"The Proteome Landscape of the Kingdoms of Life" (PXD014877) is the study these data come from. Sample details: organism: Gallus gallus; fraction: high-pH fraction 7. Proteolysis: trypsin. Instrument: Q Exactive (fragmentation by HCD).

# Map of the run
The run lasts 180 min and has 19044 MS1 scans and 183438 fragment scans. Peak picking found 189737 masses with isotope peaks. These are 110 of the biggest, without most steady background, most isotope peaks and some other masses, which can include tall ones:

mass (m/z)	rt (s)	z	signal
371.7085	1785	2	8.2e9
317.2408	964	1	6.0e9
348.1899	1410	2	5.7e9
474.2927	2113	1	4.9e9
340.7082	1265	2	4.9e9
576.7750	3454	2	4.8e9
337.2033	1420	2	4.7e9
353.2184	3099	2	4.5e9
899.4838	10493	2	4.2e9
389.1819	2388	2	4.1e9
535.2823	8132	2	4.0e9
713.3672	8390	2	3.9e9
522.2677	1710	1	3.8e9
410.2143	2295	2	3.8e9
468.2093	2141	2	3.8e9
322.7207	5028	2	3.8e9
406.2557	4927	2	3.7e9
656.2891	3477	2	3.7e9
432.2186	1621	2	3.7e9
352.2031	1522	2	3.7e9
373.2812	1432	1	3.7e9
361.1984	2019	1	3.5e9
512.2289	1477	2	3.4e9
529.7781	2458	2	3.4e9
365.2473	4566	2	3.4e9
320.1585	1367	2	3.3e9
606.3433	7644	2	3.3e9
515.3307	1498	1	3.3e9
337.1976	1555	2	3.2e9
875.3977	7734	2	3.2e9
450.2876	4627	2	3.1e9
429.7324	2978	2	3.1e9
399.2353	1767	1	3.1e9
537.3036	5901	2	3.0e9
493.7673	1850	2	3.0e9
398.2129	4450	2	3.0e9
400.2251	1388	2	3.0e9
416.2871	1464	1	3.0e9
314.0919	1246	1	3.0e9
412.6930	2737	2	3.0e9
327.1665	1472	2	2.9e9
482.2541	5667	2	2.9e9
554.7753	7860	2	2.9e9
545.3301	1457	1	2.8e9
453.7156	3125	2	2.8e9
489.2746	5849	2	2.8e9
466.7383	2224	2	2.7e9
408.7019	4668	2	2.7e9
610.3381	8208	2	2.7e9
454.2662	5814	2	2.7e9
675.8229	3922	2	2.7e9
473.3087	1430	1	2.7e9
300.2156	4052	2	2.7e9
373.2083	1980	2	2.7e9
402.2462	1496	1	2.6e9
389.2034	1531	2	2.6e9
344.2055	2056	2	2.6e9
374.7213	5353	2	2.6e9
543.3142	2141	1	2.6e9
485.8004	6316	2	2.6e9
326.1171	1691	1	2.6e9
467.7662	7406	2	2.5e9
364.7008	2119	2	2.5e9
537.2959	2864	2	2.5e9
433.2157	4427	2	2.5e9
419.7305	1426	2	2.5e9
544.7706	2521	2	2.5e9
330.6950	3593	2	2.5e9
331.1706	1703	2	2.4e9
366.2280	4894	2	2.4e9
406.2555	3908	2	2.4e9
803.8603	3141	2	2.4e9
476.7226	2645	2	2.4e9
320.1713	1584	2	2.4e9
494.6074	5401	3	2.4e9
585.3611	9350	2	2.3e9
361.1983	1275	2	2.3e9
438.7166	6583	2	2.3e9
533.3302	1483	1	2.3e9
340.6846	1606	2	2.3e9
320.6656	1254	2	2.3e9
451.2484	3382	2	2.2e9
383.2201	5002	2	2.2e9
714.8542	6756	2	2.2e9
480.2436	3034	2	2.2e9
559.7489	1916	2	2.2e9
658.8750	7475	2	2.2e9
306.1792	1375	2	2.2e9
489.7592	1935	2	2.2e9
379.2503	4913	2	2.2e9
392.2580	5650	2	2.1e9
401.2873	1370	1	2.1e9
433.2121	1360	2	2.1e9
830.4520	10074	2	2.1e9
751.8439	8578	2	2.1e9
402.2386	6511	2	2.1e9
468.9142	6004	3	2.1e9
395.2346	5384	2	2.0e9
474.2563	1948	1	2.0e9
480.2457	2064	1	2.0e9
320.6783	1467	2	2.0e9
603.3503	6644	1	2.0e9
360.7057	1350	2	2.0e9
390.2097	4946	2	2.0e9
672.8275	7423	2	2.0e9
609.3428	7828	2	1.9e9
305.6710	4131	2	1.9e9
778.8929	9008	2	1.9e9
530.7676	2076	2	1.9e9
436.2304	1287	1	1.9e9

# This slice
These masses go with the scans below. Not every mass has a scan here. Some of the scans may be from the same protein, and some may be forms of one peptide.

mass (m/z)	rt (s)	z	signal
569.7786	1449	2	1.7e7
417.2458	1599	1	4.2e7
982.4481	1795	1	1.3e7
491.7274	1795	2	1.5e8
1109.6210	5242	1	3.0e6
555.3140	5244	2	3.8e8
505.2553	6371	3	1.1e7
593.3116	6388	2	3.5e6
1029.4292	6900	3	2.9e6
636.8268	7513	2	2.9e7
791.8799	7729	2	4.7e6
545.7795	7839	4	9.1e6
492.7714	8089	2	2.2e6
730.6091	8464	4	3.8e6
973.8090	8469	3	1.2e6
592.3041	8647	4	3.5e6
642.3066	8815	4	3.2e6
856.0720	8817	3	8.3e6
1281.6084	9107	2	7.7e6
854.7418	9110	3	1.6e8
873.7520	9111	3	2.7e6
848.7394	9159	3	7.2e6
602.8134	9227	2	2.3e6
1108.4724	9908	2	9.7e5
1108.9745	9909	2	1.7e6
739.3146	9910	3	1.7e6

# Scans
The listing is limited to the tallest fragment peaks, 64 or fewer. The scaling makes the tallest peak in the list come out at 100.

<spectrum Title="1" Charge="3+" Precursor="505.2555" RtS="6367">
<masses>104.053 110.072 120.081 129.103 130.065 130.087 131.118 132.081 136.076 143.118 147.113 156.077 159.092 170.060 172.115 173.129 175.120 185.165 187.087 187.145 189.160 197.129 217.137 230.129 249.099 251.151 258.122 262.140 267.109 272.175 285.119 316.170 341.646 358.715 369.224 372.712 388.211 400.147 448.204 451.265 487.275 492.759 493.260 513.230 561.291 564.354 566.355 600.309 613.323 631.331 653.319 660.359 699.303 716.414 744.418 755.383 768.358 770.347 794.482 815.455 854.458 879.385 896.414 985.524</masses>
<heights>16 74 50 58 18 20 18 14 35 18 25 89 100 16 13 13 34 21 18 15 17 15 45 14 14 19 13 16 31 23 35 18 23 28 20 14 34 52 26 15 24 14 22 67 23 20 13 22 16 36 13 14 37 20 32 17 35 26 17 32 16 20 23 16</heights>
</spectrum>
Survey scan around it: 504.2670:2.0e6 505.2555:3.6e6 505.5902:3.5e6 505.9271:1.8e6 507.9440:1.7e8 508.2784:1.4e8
Proposed peptides:
- LHHVSGLAWLDEH (0.99)
Marked peaks: 159.092 imm(W) | 156.077 y1 | 110.072 imm(H) | 513.230 y4 | 400.147 y3 | 699.303 y5 | 631.331 b6 | 285.119 y2 | 388.211 b3 | 744.418 b7 | 815.455 b8 | 267.109 y2-H2O | 770.347 y6 | 487.275 b4 | 251.151 b2 | 316.170 b6^2+ | 613.323 b6-H2O | 372.712 b7^2+ | 230.129 internal AW-CO | 258.122 internal AW

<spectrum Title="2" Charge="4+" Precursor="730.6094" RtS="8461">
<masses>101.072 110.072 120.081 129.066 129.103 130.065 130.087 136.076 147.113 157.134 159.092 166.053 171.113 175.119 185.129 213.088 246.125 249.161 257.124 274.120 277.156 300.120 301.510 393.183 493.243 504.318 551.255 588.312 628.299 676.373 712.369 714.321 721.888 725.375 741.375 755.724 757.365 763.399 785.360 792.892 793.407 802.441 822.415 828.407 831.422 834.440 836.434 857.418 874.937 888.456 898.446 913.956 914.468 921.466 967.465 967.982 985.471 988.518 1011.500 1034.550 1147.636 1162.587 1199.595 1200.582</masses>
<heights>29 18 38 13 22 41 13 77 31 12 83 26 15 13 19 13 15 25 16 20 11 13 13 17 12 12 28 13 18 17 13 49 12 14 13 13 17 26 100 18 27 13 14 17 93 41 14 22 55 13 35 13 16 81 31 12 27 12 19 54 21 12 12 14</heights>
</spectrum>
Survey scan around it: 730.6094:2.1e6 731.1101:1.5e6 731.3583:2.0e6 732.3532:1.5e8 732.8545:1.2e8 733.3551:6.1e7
Proposed peptides:
- AHDGGIYAISWSPDSSQLLSASGDK[Carbamidomethyl]TAK (0.70)
Marked peaks: 785.360 b8 | 831.422 y16^2+ | 159.092 imm(W) | 921.466 y9 | 136.076 imm(Y) | 874.937 y17^2+ | 1034.550 y10 | 714.321 b7 | 834.440 y8 | 898.446 b9 | 967.465 b10-H2O | 147.113 y1 | 101.072 imm(Q) | 551.255 b6 | 985.471 b10 | 763.399 y7 | 249.161 internal IY-CO | 129.103 y1-H2O | 1147.636 y11 | 274.120 internal SW | 1011.500 y19^2+ | 185.129 internal AI | 110.072 imm(H) | 628.299 internal PDSSQL | 676.373 y6 | 757.365 a8 | 393.183 b8^2+ | 171.113 internal GI | 246.125 internal SW-CO | 822.415 y16-H2O^2+ | 725.375 y14^2+ | 712.369 y20^3+ | 213.088 internal PD | 130.087 y1-NH3 | 300.120 internal SPD | 967.982 y18^2+ | 493.243 b10^2+ | 504.318 y4 | 157.134 internal AI-CO | 277.156 internal IY

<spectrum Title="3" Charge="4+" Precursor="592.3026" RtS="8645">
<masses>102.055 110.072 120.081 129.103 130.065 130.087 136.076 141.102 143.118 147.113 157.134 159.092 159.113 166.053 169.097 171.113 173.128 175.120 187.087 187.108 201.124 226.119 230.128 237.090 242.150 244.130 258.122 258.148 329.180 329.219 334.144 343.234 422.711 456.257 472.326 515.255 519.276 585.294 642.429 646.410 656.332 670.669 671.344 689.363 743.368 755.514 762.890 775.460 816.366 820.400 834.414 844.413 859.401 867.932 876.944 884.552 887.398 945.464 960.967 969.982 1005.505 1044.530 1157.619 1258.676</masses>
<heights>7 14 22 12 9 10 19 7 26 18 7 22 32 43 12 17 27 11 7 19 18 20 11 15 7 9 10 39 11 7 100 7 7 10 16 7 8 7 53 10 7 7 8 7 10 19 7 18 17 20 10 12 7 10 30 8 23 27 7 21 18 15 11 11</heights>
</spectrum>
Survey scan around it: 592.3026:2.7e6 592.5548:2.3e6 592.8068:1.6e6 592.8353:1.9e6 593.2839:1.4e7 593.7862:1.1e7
Proposed peptides:
- VSGLAWLDEHTLVTTSHDASVK (0.99)
Marked peaks: 159.113 a2 | 876.944 y16^2+ | 945.464 y9 | 159.092 imm(W) | 969.982 y17^2+ | 226.119 b3-H2O | 820.400 y15^2+ | 187.108 b2 | 147.113 y1 | 1005.505 y18^2+ | 1044.530 y10 | 110.072 imm(H) | 169.097 b2-H2O | 129.103 y1-H2O | 844.413 y8 | 1258.676 y12 | 329.180 internal SGLA | 1157.619 y11 | 130.087 y1-NH3 | 743.368 y7 | 867.932 y16-H2O^2+ | 244.130 b3 | 519.276 y5 | 102.055 imm(E) | 656.332 y6 | 242.150 internal GLA | 762.890 y14^2+ | 670.669 y18^3+ | 960.967 y17-H2O^2+ | 422.711 y8^2+ | 689.363 y13-H2O^2+

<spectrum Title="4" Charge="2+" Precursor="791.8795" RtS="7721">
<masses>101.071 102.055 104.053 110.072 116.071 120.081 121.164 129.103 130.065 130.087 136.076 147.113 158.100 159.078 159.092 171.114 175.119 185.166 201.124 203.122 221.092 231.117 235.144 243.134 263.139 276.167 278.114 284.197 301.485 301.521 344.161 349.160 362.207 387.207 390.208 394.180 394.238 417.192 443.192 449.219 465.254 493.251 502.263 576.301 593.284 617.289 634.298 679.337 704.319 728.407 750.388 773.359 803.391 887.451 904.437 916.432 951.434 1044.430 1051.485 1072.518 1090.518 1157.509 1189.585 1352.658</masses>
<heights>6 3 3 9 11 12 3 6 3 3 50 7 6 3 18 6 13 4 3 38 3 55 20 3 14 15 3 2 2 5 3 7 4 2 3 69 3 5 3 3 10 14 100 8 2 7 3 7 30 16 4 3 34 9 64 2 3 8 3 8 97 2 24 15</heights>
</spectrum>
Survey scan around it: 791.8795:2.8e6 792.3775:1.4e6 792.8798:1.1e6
Proposed peptides:
- MVYVWTVSDPETR (0.99)
Marked peaks: 502.263 y4 | 1090.518 y9 | 394.180 b3 | 904.437 y8 | 231.117 b2 | 136.076 imm(Y) | 203.122 a2 | 803.391 y7 | 704.319 y6 | 1189.585 y10 | 235.144 internal VY-CO | 159.092 imm(W) | 1352.658 y11 | 276.167 y2 | 493.251 b4 | 263.139 internal VY | 175.119 y1 | 465.254 a4 | 1072.518 y9-H2O | 617.289 y5 | 362.207 internal VYV | 104.053 imm(M) | 102.055 imm(E) | 449.219 internal YVW | 201.124 internal TV

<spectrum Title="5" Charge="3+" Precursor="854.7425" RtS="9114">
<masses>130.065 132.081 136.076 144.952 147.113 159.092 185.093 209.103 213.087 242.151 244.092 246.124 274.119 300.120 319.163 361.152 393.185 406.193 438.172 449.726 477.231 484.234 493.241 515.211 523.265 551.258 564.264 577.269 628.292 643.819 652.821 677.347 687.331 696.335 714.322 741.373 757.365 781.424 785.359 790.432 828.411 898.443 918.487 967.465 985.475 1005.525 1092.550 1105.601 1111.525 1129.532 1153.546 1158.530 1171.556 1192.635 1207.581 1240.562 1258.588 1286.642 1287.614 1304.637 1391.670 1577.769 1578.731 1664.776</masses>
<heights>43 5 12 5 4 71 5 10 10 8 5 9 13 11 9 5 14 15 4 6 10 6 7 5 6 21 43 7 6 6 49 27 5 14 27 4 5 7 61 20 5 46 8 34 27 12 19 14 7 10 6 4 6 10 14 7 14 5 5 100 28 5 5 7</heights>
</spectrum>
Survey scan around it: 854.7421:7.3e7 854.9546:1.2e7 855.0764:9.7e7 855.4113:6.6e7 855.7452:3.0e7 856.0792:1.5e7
Proposed peptides:
- AHDGGIYAISWSPDSSQLLSASGDK (0.99)
Marked peaks: 1304.637 y13 | 159.092 imm(W) | 785.359 b8 | 652.821 y13^2+ | 898.443 b9 | 564.264 y6 | 967.465 b10-H2O | 1391.670 y14 | 714.322 b7 | 985.475 b10 | 677.347 y7 | 551.258 b6 | 790.432 y8 | 1092.550 y11 | 406.193 y4 | 696.335 y14^2+ | 393.185 b8^2+ | 1258.588 b12 | 1207.581 y12 | 274.119 y6-NH3^2+ | 136.076 imm(Y) | 1005.525 y10 | 300.120 internal SPD | 477.231 y5 | 209.103 b2 | 213.087 internal PD | 319.163 y3 | 242.151 internal QL | 918.487 y9 | 493.241 b10^2+ | 1664.776 y16 | 1171.556 b11 | 484.234 b10-H2O^2+ | 449.726 b9^2+ | 628.292 internal PDSSQL | 1153.546 b11-H2O | 523.265 a6 | 643.819 y13-H2O^2+ | 515.211 internal PDSSQ | 757.365 a8 | 185.093 internal SP | 361.152 internal SWS | 687.331 y14-H2O^2+ | 1287.614 y13-NH3 | 438.172 b5 | 147.113 y1

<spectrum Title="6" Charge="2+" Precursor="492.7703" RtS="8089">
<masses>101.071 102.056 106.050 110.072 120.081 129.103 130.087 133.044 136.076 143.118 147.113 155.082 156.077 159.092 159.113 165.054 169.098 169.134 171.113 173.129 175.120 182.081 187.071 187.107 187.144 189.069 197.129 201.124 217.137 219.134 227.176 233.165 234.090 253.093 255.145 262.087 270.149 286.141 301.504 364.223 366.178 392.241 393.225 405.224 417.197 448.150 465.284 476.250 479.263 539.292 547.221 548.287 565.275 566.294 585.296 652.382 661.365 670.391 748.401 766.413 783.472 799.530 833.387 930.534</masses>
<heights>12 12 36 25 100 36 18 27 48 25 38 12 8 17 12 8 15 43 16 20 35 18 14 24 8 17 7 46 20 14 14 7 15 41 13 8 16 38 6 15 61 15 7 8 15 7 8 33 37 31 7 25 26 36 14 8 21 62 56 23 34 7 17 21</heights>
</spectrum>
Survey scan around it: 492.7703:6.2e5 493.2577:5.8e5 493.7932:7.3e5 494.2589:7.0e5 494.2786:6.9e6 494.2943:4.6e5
Proposed peptides:
- DHLLSLSLS (0.70)
- DHLLSISLS (0.30)
These differ only by I and L, which have the same mass.
Marked peaks for the leading candidate: 366.178 b3 | 748.401 b7-H2O | 201.124 y2-H2O | 253.093 b2 | 479.263 b4 | 106.050 y1 | 566.294 b5 | 548.287 b5-H2O | 110.072 imm(H) | 766.413 b7 | 661.365 b6-H2O | 219.134 y2

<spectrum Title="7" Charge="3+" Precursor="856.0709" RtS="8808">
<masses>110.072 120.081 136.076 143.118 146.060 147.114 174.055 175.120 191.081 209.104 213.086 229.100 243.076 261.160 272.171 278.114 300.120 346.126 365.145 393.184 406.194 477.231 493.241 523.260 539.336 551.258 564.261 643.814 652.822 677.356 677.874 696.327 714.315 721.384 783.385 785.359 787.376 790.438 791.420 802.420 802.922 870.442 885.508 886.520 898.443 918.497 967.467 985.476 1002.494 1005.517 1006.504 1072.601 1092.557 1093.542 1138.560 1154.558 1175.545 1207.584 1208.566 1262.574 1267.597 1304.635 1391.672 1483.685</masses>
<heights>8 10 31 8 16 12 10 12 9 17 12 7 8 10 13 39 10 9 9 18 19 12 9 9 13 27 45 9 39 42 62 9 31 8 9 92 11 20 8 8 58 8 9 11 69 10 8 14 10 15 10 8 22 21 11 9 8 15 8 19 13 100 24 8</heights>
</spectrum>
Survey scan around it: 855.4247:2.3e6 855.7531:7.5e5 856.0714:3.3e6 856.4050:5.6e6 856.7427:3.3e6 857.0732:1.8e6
Against scan 5, the neutral mass is about 3.99 Da heavier. Recurring here: scan 5's y9, y10, y11, y12, y13, y13^2+, y14 and y14^2+. Shifted by that mass: scan 5's b11 to 1175.545, b12 to 1262.574.
Proposed peptides:
- AHDGGIYAISW[Trp->Kynurenin]SPDSSQLLSASGDK (0.90)
Marked peaks: 1304.635 y13 | 785.359 b8 | 898.443 b9 | 564.261 y6 | 677.356 y7 | 278.114 internal SW[Trp->Kynurenin] | 652.822 y13^2+ | 136.076 imm(Y) | 714.315 b7 | 551.258 b6 | 1391.672 y14 | 1092.557 y11 | 1093.542 y21^2+ | 790.438 y8 | 406.194 y4 | 1262.574 b12 | 393.184 b8^2+ | 209.104 b2 | 1005.517 y10 | 1207.584 y12 | 985.476 b10 | 213.086 internal PD | 477.231 y5 | 147.114 y1 | 918.497 y9 | 300.120 internal SPD | 365.145 internal SW[Trp->Kynurenin]S | 493.241 b10^2+ | 523.260 a6 | 191.081 b4^2+ | 643.814 y13-H2O^2+ | 696.327 y14^2+ | 1175.545 b11 | 967.467 b10-H2O | 110.072 imm(H)

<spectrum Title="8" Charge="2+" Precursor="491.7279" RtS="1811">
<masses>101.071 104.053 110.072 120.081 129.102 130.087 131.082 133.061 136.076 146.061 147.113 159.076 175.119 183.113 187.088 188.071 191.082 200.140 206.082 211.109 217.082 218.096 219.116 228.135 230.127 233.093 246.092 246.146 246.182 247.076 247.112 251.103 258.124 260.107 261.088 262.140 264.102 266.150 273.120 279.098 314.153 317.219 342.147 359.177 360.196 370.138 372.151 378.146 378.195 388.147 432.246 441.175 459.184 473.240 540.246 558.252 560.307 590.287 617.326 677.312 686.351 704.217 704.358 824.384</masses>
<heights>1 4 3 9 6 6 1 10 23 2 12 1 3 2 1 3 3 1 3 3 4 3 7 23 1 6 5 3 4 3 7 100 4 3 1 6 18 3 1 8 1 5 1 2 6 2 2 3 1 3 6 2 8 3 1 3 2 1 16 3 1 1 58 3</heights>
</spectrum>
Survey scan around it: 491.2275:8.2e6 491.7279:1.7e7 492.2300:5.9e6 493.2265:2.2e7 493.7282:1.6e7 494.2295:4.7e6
Proposed peptides:
- DYSGQDAVK (0.99)
Marked peaks: 251.103 a2 | 704.358 y7 | 136.076 imm(Y) | 617.326 y6 | 147.113 y1 | 279.098 b2 | 129.102 y1-H2O | 432.246 y4 | 130.087 y1-NH3 | 317.219 y3 | 246.182 y2 | 388.147 internal SGQD | 372.151 internal GQDA | 560.307 y5 | 261.088 b2-H2O | 101.071 imm(Q) | 686.351 y7-H2O | 273.120 internal SGQ

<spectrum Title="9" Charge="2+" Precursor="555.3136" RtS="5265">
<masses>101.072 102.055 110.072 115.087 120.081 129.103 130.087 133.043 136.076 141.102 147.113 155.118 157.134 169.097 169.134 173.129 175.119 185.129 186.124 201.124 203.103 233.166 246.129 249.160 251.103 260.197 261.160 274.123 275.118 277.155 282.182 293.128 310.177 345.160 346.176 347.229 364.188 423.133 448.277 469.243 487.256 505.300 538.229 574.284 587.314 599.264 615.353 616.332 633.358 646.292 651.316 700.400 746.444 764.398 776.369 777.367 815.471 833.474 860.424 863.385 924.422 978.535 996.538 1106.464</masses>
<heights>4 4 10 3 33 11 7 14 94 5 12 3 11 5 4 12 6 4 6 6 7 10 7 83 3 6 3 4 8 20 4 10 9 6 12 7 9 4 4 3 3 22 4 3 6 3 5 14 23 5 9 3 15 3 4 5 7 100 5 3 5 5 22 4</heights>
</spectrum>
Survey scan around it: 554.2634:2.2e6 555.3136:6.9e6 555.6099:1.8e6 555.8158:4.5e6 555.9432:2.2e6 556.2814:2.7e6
Proposed peptides:
- LYSIQGTSLK (0.99)
Marked peaks: 833.474 y8 | 136.076 imm(Y) | 249.160 a2 | 633.358 y6 | 996.538 y9 | 505.300 y5 | 277.155 b2 | 746.444 y7 | 616.332 y6-NH3 | 346.176 b3-H2O | 173.129 internal SI-CO | 147.113 y1 | 129.103 y1-H2O | 364.188 b3 | 347.229 y3 | 815.471 y8-H2O | 130.087 y1-NH3 | 587.314 b5-H2O | 260.197 y2 | 201.124 internal SI | 615.353 y6-H2O | 978.535 y9-H2O | 101.072 imm(Q) | 448.277 y4 | 251.103 internal YS

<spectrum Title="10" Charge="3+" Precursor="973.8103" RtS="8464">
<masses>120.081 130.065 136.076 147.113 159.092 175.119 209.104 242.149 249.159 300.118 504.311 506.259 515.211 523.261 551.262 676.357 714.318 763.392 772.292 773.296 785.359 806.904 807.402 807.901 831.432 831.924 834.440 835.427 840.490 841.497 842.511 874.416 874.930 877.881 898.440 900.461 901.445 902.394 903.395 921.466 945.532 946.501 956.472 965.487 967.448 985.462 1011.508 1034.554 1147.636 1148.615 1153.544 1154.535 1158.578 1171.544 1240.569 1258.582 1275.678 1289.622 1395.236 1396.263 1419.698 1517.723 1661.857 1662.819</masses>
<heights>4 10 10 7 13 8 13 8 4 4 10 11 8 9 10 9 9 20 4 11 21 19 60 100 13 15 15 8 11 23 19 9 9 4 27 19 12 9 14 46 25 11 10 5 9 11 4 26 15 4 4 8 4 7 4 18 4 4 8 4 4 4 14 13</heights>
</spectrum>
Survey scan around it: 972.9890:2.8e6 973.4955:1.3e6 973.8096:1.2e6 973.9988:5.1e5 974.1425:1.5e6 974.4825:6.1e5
Relative to scan 5, this peptide measures about 357.20 Da heavier. Shared peaks include scan 5's b6, b7, b8, b9, b10, b11, b12 and y1. Shifted by that mass: scan 5's y3 to 676.357 (y6 here), y4 to 763.392 (y7 here), y5 to 834.440 (y8 here), y6 to 921.466 (y9 here), y7 to 1034.554 (y10 here).
Proposed peptides:
- AHDGGIYAISWSPDSSQLLSASGDK[Carbamidomethyl]TAK (0.70)
Marked peaks: 921.466 y9 | 898.440 b9 | 1034.554 y10 | 785.359 b8 | 763.392 y7 | 1258.582 b12 | 1147.636 y11 | 834.440 y8 | 1661.857 y16 | 209.104 b2 | 831.432 y16^2+ | 159.092 imm(W) | 985.462 b10 | 551.262 b6 | 136.076 imm(Y) | 504.311 y4 | 676.357 y6 | 714.318 b7 | 874.930 y17^2+ | 967.448 b10-H2O | 523.261 a6 | 242.149 internal QL | 515.211 internal PDSSQ | 1171.544 b11 | 147.113 y1 | 1275.678 y12 | 1153.544 b11-H2O | 1289.622 y25-H2O^2+ | 1011.508 y19^2+ | 1240.569 b12-H2O | 877.881 b17-H2O^2+ | 300.118 internal SPD

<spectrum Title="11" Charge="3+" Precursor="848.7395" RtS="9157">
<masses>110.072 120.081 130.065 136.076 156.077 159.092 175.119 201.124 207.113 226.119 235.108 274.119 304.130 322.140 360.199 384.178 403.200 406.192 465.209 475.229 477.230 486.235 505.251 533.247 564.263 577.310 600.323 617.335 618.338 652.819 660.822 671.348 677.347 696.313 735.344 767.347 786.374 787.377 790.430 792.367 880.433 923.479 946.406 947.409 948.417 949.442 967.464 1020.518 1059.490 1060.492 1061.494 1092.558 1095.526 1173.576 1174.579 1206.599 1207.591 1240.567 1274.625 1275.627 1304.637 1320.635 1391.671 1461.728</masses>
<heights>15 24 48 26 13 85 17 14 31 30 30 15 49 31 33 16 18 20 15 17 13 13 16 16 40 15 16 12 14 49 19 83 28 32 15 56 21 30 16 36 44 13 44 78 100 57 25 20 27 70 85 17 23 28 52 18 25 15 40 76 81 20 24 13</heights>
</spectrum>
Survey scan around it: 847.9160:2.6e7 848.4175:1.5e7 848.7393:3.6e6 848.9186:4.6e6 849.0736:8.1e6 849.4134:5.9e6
Relative to scan 5, the neutral mass is about 18.01 Da lighter. Shared peaks include scan 5's y6, y7, y8, y11, y12, y13, y13^2+ and y14. Moved by the same mass, divided by the ion's charge: that scan's b6 to 533.247, b7 to 696.313, b8 to 767.347, b8^2+ to 384.178, b9 to 880.433.
Proposed peptides:
- AHD[Dehydrated]GGIYAISWSPDSSQLLSASGDK (0.80)
Marked peaks: 1061.494 b21-NH3^2+ | 159.092 imm(W) | 1304.637 y13 | 767.347 b8 | 652.819 y13^2+ | 880.433 b9 | 564.263 y6 | 696.313 b7 | 677.347 y7 | 136.076 imm(Y) | 1207.591 y12 | 967.464 b10 | 1391.671 y14 | 406.192 y4 | 475.229 b10-H2O^2+ | 1092.558 y11 | 790.430 y8 | 533.247 b6 | 505.251 a6 | 384.178 b8^2+ | 110.072 imm(H) | 274.119 y6-NH3^2+ | 1240.567 b12 | 477.230 y5

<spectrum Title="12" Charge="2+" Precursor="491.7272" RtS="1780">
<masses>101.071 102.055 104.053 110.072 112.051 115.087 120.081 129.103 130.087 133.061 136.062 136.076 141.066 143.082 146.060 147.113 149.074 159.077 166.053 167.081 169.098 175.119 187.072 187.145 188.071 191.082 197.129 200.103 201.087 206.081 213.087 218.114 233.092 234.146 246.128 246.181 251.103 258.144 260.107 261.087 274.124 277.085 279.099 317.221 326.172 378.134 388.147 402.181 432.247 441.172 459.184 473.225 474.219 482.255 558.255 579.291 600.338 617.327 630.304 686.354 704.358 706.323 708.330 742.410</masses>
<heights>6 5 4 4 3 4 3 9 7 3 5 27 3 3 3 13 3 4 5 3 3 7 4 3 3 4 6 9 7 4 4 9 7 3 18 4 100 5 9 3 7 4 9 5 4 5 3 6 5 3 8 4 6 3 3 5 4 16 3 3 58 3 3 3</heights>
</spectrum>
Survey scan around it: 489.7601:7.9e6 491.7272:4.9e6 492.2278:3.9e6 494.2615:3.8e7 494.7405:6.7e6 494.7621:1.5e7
Same precursor as scan 8. The peaks in common include scan 8's b2, y1, y2, y3, y4, y6 and y7.
Proposed peptides:
- DYSGQDAVK (0.99)
Marked peaks: 251.103 a2 | 704.358 y7 | 136.076 imm(Y) | 617.327 y6 | 147.113 y1 | 129.103 y1-H2O | 279.099 b2 | 130.087 y1-NH3 | 101.071 imm(Q) | 317.221 y3 | 432.247 y4 | 246.181 y2 | 159.077 internal DA-CO | 187.072 internal DA | 686.354 y7-H2O | 388.147 internal SGQD | 261.087 b2-H2O

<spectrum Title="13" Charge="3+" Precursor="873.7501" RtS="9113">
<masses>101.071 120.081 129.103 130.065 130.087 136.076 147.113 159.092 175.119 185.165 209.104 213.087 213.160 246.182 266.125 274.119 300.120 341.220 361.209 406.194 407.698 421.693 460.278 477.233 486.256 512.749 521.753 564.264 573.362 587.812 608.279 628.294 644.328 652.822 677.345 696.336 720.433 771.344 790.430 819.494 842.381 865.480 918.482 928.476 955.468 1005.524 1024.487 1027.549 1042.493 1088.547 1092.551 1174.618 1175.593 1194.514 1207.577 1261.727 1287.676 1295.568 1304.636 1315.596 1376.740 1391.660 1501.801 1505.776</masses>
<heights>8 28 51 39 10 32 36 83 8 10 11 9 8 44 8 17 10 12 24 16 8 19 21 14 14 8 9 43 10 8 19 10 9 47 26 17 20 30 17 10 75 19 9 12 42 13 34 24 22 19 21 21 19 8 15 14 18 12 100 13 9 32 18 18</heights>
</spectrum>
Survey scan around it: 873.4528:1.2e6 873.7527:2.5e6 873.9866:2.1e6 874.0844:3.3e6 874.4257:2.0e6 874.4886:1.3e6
Relative to scan 5, this peptide measures about 57.02 Da heavier. Recurring here: that scan's y9, y10, y11, y12, y13, y13^2+, y14 and y14^2+. Moved by the same mass, divided by the ion's charge: scan 5's b2 to 266.125, b6 to 608.279, b7 to 771.344, b8 to 842.381, b8^2+ to 421.693.
Proposed peptides:
- AH[Carbamidomethyl]DGGIYAISWSPDSSQLLSASGDK (0.55)
- [Carbamidomethyl]-AHDGGIYAISWSPDSSQLLSASGDK (0.15)
Localization is not certain.
Marked peaks for the leading candidate: 1304.636 y13 | 159.092 imm(W) | 842.381 b8 | 129.103 y1-H2O | 652.822 y13^2+ | 564.264 y6 | 955.468 b9 | 147.113 y1 | 1024.487 b10-H2O | 1391.660 y14 | 136.076 imm(Y) | 771.344 b7 | 677.345 y7 | 1042.493 b10 | 1092.551 y11 | 608.279 b6 | 421.693 b8^2+ | 790.430 y8 | 696.336 y14^2+ | 274.119 y6-NH3^2+ | 406.194 y4 | 1207.577 y12 | 477.233 y5 | 1005.524 y10 | 1315.596 b12 | 130.087 y1-NH3 | 300.120 internal SPD | 628.294 internal PDSSQL | 521.753 b10^2+ | 213.087 internal PD | 918.482 y9 | 101.071 imm(Q) | 512.749 b10-H2O^2+ | 266.125 b2

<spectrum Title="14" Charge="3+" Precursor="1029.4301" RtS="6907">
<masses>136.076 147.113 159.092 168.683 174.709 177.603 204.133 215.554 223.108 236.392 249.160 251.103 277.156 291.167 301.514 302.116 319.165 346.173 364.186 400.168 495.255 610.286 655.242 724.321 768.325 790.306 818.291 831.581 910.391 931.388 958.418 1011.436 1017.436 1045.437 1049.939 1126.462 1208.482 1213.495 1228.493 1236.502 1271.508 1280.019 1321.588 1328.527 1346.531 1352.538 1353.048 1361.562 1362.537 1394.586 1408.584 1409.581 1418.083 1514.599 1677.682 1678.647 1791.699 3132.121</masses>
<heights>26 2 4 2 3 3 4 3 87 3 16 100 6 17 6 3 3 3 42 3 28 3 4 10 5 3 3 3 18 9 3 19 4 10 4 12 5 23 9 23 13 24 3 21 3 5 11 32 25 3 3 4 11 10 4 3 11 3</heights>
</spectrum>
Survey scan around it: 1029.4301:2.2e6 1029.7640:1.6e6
Proposed peptides:
- SYIYSGSNDGHINYWDSDTGENDGFSGK selected as M+1 (0.99)
Marked peaks: 251.103 b2 | 223.108 a2 | 364.186 b3 | 1361.562 y25^2+ | 495.255 y5 | 136.076 imm(Y) | 1280.019 y24^2+ | 1236.502 y23^2+ | 1213.495 y12 | 1328.527 y13 | 1011.436 y10 | 910.391 y9 | 291.167 y3 | 249.160 internal YI-CO | 1271.508 y24-NH3^2+ | 1126.462 y11 | 1353.048 y25-NH3^2+ | 1418.083 y26^2+ | 1791.699 y16 | 724.321 y7 | 1514.599 y14 | 277.156 internal YI | 1352.538 y25-H2O^2+ | 159.092 imm(W) | 1049.939 y19^2+ | 204.133 y2 | 1409.581 y26-NH3^2+ | 1677.682 y15 | 610.286 y6 | 346.173 b3-H2O | 147.113 y1

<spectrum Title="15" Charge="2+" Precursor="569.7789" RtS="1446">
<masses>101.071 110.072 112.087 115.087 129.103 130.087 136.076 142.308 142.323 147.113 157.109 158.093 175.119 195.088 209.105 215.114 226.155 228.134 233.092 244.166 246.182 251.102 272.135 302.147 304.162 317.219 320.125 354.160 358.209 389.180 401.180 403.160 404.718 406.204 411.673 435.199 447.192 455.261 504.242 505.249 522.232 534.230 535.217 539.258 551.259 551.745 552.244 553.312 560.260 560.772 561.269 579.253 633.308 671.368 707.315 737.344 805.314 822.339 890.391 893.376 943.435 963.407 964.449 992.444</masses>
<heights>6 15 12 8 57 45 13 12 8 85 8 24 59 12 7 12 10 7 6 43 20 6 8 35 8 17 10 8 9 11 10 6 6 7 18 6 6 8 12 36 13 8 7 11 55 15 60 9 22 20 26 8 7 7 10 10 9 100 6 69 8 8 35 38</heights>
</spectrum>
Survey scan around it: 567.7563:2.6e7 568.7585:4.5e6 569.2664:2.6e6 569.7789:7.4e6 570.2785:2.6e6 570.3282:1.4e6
Compared with scan 8, the neutral mass is about 156.10 Da heavier. The peaks in common include scan 8's y1, y2 and y3. Shifted by that mass: scan 8's b2 to 435.199 (b3 here).
Proposed peptides:
- RDYSGQDAVK (0.99)
Marked peaks: 822.339 b7 | 147.113 y1 | 893.376 b8 | 129.103 y1-H2O | 551.259 a5 | 130.087 y1-NH3 | 992.444 b9 | 964.449 a9 | 561.269 precursor-NH3^2+ | 246.182 y2 | 560.772 precursor-H2O^2+ | 411.673 b7^2+ | 317.219 y3 | 136.076 imm(Y) | 522.232 b4 | 112.087 imm(R-NH3) | 707.315 b6 | 805.314 b7-NH3 | 579.253 b5 | 272.135 b2 | 354.160 b6^2+ | 447.192 b8^2+ | 403.160 b7-NH3^2+ | 251.102 internal YS | 101.071 imm(Q) | 435.199 b3 | 233.092 internal YS-H2O

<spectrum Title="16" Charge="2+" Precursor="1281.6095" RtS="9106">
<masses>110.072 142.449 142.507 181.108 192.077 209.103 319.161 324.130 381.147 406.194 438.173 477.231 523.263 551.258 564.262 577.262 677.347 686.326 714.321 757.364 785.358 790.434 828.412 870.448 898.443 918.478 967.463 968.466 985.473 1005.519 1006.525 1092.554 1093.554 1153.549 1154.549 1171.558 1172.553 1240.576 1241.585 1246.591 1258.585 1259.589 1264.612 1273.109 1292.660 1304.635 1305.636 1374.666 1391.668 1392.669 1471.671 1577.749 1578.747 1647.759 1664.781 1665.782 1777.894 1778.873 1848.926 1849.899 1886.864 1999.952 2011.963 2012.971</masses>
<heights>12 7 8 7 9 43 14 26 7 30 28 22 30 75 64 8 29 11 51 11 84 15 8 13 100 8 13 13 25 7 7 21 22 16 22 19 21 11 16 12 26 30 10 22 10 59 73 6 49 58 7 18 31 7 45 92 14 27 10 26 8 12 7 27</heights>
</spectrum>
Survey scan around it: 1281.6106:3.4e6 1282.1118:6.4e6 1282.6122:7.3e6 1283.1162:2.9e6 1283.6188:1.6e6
The same neutral mass as scan 5, at another charge and at about the same time. Shared peaks include scan 5's y6, y7, y8, y10, y11, y13, y14 and y16.
Proposed peptides:
- AHDGGIYAISWSPDSSQLLSASGDK (0.99)
Marked peaks: 898.443 b9 | 785.358 b8 | 551.258 b6 | 1305.636 y13 isotope | 564.262 y6 | 1304.635 y13 | 1392.669 y14 isotope | 714.321 b7 | 1391.668 y14 | 1664.781 y16 | 209.103 b2 | 1578.747 y15 isotope | 406.194 y4 | 1259.589 b12 isotope | 523.263 a6 | 677.347 y7 | 438.173 b5 | 324.130 b3 | 1258.585 b12 | 985.473 b10 | 1154.549 b11-H2O isotope | 1093.554 y11 isotope | 477.231 y5 | 1092.554 y11 | 1172.553 b11 isotope | 1171.558 b11 | 1577.749 y15 | 1153.549 b11-H2O | 1241.585 b12-H2O isotope | 790.434 y8 | 319.161 y3 | 968.466 b10-H2O isotope | 870.448 a9 | 967.463 b10-H2O | 110.072 imm(H) | 686.326 a7 | 757.364 a8 | 1240.576 b12-H2O | 1647.759 y16-NH3 | 2011.963 y19 | 1006.525 y10 isotope | 1005.519 y10 | 181.108 a2

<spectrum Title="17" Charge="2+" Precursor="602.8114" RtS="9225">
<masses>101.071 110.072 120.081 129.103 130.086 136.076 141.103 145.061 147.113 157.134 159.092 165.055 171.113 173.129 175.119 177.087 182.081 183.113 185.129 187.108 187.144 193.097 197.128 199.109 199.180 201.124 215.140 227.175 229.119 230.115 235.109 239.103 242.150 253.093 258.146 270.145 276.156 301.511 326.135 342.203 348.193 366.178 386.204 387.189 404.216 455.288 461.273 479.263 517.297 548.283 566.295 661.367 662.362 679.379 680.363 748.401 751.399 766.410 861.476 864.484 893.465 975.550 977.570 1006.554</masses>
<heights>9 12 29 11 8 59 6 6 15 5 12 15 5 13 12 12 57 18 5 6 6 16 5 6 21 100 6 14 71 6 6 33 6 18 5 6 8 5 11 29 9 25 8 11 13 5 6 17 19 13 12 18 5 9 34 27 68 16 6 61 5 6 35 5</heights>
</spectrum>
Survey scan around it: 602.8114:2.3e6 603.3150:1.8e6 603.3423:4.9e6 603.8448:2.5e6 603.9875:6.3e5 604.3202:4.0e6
Proposed peptides:
- DHLLSLSLSGY (0.70)
- DHLLSISLSGY (0.30)
These differ only by I and L, which have the same mass.
Marked peaks for the leading candidate: 136.076 imm(Y) | 182.081 y1 | 239.103 y2 | 748.401 b7-H2O | 366.178 b3 | 253.093 b2 | 661.367 b6-H2O | 479.263 b4 | 766.410 b7 | 548.283 b5-H2O | 566.295 b5 | 110.072 imm(H) | 326.135 y3 | 679.379 b6 | 861.476 b8-H2O | 258.146 internal LSG

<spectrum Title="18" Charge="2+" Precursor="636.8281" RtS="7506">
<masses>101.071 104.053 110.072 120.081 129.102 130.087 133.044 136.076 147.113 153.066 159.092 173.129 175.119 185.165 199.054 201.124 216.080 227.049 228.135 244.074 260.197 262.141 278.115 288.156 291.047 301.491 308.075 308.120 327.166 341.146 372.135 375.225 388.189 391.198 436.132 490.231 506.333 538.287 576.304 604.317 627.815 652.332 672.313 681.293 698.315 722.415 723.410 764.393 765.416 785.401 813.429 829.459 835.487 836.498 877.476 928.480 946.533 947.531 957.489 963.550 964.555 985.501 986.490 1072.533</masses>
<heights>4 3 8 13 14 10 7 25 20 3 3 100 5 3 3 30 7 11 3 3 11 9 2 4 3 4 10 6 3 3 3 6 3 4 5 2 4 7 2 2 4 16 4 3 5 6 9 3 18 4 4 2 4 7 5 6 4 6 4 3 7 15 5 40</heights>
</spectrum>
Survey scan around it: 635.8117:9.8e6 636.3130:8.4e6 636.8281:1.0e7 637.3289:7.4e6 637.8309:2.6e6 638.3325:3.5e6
Proposed peptides:
- SLSGYINYLDK (0.99)
Marked peaks: 173.129 a2 | 1072.533 y9 | 201.124 b2 | 136.076 imm(Y) | 147.113 y1 | 765.416 y6 | 652.332 y5 | 985.501 y8 | 129.102 y1-H2O | 130.087 y1-NH3 | 262.141 y2 | 538.287 y4 | 928.480 y7 | 375.225 y3 | 391.198 internal YIN | 288.156 b3 | 228.135 internal IN | 327.166 b4-H2O | 490.231 b5-H2O | 278.115 internal NY

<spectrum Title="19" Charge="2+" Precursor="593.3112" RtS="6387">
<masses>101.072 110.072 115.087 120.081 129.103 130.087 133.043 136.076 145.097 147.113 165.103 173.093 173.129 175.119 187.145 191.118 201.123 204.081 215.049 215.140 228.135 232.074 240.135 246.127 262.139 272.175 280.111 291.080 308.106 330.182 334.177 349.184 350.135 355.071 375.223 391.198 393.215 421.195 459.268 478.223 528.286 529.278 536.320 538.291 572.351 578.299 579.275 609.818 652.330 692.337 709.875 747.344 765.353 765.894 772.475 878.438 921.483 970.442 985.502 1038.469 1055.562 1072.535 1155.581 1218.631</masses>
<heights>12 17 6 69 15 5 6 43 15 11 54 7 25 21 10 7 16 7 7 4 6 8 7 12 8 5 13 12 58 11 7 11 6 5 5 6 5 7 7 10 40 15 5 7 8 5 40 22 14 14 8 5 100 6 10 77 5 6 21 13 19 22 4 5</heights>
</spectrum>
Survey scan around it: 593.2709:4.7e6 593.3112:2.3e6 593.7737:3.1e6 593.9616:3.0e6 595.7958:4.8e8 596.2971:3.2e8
Relative to scan 18, this peptide measures about 87.03 Da lighter. Recurring here: that scan's y1, y2, y3, y4, y5, y8 and y9. Shifted by that mass: that scan's b3 to 201.123 (b2 here).
Proposed peptides:
- LSGYINYLDK (0.98)
Marked peaks: 136.076 imm(Y) | 173.129 a2 | 1072.535 y9 | 985.502 y8 | 201.123 b2 | 129.103 y1-H2O | 652.330 y5 | 147.113 y1 | 262.139 y2 | 538.291 y4 | 240.135 b3-H2O | 130.087 y1-NH3 | 375.223 y3

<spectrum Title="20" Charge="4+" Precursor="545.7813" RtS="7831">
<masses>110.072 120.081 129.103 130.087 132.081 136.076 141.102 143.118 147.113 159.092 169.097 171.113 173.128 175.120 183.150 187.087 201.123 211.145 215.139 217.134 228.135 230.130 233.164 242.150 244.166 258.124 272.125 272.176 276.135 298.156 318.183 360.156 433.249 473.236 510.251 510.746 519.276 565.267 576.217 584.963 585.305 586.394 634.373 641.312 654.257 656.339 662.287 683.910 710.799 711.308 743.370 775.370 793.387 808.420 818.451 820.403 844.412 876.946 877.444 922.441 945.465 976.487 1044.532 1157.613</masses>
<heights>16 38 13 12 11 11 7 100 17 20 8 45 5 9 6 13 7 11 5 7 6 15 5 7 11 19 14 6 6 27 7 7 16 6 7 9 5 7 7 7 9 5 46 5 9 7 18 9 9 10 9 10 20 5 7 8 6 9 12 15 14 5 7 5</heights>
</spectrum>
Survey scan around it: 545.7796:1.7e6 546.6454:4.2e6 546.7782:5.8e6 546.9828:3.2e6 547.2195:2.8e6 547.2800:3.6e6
Against scan 3, the neutral mass is about 186.09 Da lighter. Shared peaks include that scan's y5, y7, y8, y9, y10, y11, y15^2+ and y16^2+.
Proposed peptides:
- GLAWLDEHTLVTTSHDASVK (0.99)
Marked peaks: 143.118 a2 | 171.113 b2 | 159.092 imm(W) | 147.113 y1 | 110.072 imm(H) | 922.441 b8 | 945.465 y9 | 129.103 y1-H2O | 130.087 y1-NH3 | 877.444 y16^2+ isotope | 876.946 y16^2+ | 743.370 y7 | 820.403 y15^2+ | 1044.532 y10 | 584.963 y16^3+ | 656.339 b6 | 242.150 b3 | 473.236 y9^2+ | 844.412 y8 | 1157.613 y11 | 519.276 y5

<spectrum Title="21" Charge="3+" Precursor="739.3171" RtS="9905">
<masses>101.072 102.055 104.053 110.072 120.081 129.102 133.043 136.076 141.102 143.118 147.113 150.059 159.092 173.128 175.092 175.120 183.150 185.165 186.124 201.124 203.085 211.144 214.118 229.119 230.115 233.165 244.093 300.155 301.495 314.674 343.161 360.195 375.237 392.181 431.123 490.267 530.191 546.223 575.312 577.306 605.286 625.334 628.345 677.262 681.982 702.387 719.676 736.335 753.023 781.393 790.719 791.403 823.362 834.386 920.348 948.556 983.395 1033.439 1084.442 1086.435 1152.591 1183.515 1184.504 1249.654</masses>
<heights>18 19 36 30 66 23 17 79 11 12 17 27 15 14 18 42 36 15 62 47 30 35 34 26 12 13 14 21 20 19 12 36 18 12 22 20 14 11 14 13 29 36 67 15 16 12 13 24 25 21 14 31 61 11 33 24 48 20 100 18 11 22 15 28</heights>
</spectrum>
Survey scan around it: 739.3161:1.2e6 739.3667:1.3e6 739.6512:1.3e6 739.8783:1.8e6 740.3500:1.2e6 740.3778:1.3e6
Proposed peptides:
- MAVDEMDQLVTC[Carbamidomethyl]SMDDTVR (0.99)
Marked peaks: 1084.442 y9 | 823.362 y7 | 983.395 y8 | 175.120 y1 | 104.053 imm(M) | 920.348 b8 | 203.085 b2 | 605.286 y5 | 736.335 y6 | 1183.515 y10 | 490.267 y4 | 1033.439 b9 | 102.055 imm(E) | 175.092 a2 | 375.237 y3 | 101.072 imm(Q) | 133.043 imm(C(cam)) | 677.262 b6 | 546.223 b5

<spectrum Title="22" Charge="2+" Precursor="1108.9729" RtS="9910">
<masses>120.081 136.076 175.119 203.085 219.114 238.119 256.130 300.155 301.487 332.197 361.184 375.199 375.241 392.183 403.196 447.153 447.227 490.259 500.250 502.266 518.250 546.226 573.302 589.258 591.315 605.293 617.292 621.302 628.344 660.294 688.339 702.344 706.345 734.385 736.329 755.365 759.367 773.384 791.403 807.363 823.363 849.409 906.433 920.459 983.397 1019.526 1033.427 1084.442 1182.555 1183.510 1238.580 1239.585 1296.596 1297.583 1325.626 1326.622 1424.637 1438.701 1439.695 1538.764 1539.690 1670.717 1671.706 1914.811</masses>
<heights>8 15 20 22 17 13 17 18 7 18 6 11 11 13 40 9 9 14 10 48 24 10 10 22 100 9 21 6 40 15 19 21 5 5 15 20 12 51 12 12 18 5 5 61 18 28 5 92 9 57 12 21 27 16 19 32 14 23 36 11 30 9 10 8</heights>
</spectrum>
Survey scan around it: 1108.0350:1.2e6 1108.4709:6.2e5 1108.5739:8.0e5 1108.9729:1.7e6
Proposed peptides:
- MAVDEMDQLVTC[Carbamidomethyl]SMDDTVR selected as M+1 (0.99)
Marked peaks: 1084.442 y9 | 1183.510 y10 | 1539.690 y13 | 1296.596 y11 | 203.085 b2 | 175.119 y1 | 823.363 y7 | 983.397 y8 | 736.329 y6 | 1424.637 y12 | 490.259 y4 | 375.241 y3 | 546.226 b5 | 1671.706 y14 isotope | 605.293 y5 | 1670.717 y14 | 1914.811 y16 | 1033.427 b9

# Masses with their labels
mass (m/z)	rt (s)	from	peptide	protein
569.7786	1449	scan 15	RDYSGQDAVK	WDR1
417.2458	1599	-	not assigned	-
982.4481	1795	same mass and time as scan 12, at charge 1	DYSGQDAVK	WDR1
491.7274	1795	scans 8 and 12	DYSGQDAVK	WDR1
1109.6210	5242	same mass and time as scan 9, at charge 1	LYSIQGTSLK	WDR1
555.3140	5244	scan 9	LYSIQGTSLK	WDR1
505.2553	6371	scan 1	LHHVSGLAWLDEH	WDR1
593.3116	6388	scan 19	LSGYINYLDK	WDR1
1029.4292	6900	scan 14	SYIYSGSNDGHINYWDSDTGENDGFSGK selected as M+1	WDR1
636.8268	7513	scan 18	SLSGYINYLDK	WDR1
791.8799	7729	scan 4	MVYVWTVSDPETR	WDR1
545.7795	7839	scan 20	GLAWLDEHTLVTTSHDASVK	WDR1
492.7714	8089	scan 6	DHLLSLSLS (I or L uncertain)	WDR1
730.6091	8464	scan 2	AHDGGIYAISWSPDSSQLLSASGDK[Carbamidomethyl]TAK (uncertain)	WDR1, if the peptide is right
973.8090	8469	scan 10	AHDGGIYAISWSPDSSQLLSASGDK[Carbamidomethyl]TAK (uncertain)	WDR1, if the peptide is right
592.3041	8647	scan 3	VSGLAWLDEHTLVTTSHDASVK	WDR1
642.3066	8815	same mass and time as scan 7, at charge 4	AHDGGIYAISW[Trp->Kynurenin]SPDSSQLLSASGDK	WDR1
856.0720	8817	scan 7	AHDGGIYAISW[Trp->Kynurenin]SPDSSQLLSASGDK	WDR1
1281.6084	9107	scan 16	AHDGGIYAISWSPDSSQLLSASGDK	WDR1
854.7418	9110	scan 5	AHDGGIYAISWSPDSSQLLSASGDK	WDR1
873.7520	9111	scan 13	AH[Carbamidomethyl]DGGIYAISWSPDSSQLLSASGDK (uncertain)	WDR1, if the peptide is right
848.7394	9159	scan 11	AHD[Dehydrated]GGIYAISWSPDSSQLLSASGDK (uncertain)	WDR1, if the peptide is right
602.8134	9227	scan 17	DHLLSLSLSGY (I or L uncertain)	WDR1
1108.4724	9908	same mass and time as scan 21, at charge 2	MAVDEMDQLVTC[Carbamidomethyl]SMDDTVR	WDR1
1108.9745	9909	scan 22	MAVDEMDQLVTC[Carbamidomethyl]SMDDTVR selected as M+1	WDR1
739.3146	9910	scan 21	MAVDEMDQLVTC[Carbamidomethyl]SMDDTVR	WDR1

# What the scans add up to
- Scans 1, 3, 4, 5, 6, 7, 8, 9, 12, 14, 15, 16, 17, 18, 19, 20, 21 and 22: 14 peptides of WD repeat-containing protein 1 (WDR1, O93277). These scans cover residues 234-258, 292-308, 337-364, 373-391, 398-407, 473-482, 557-569 and 578-602 of its 609 residues. Scans 2, 10, 11 and 13 may belong here too.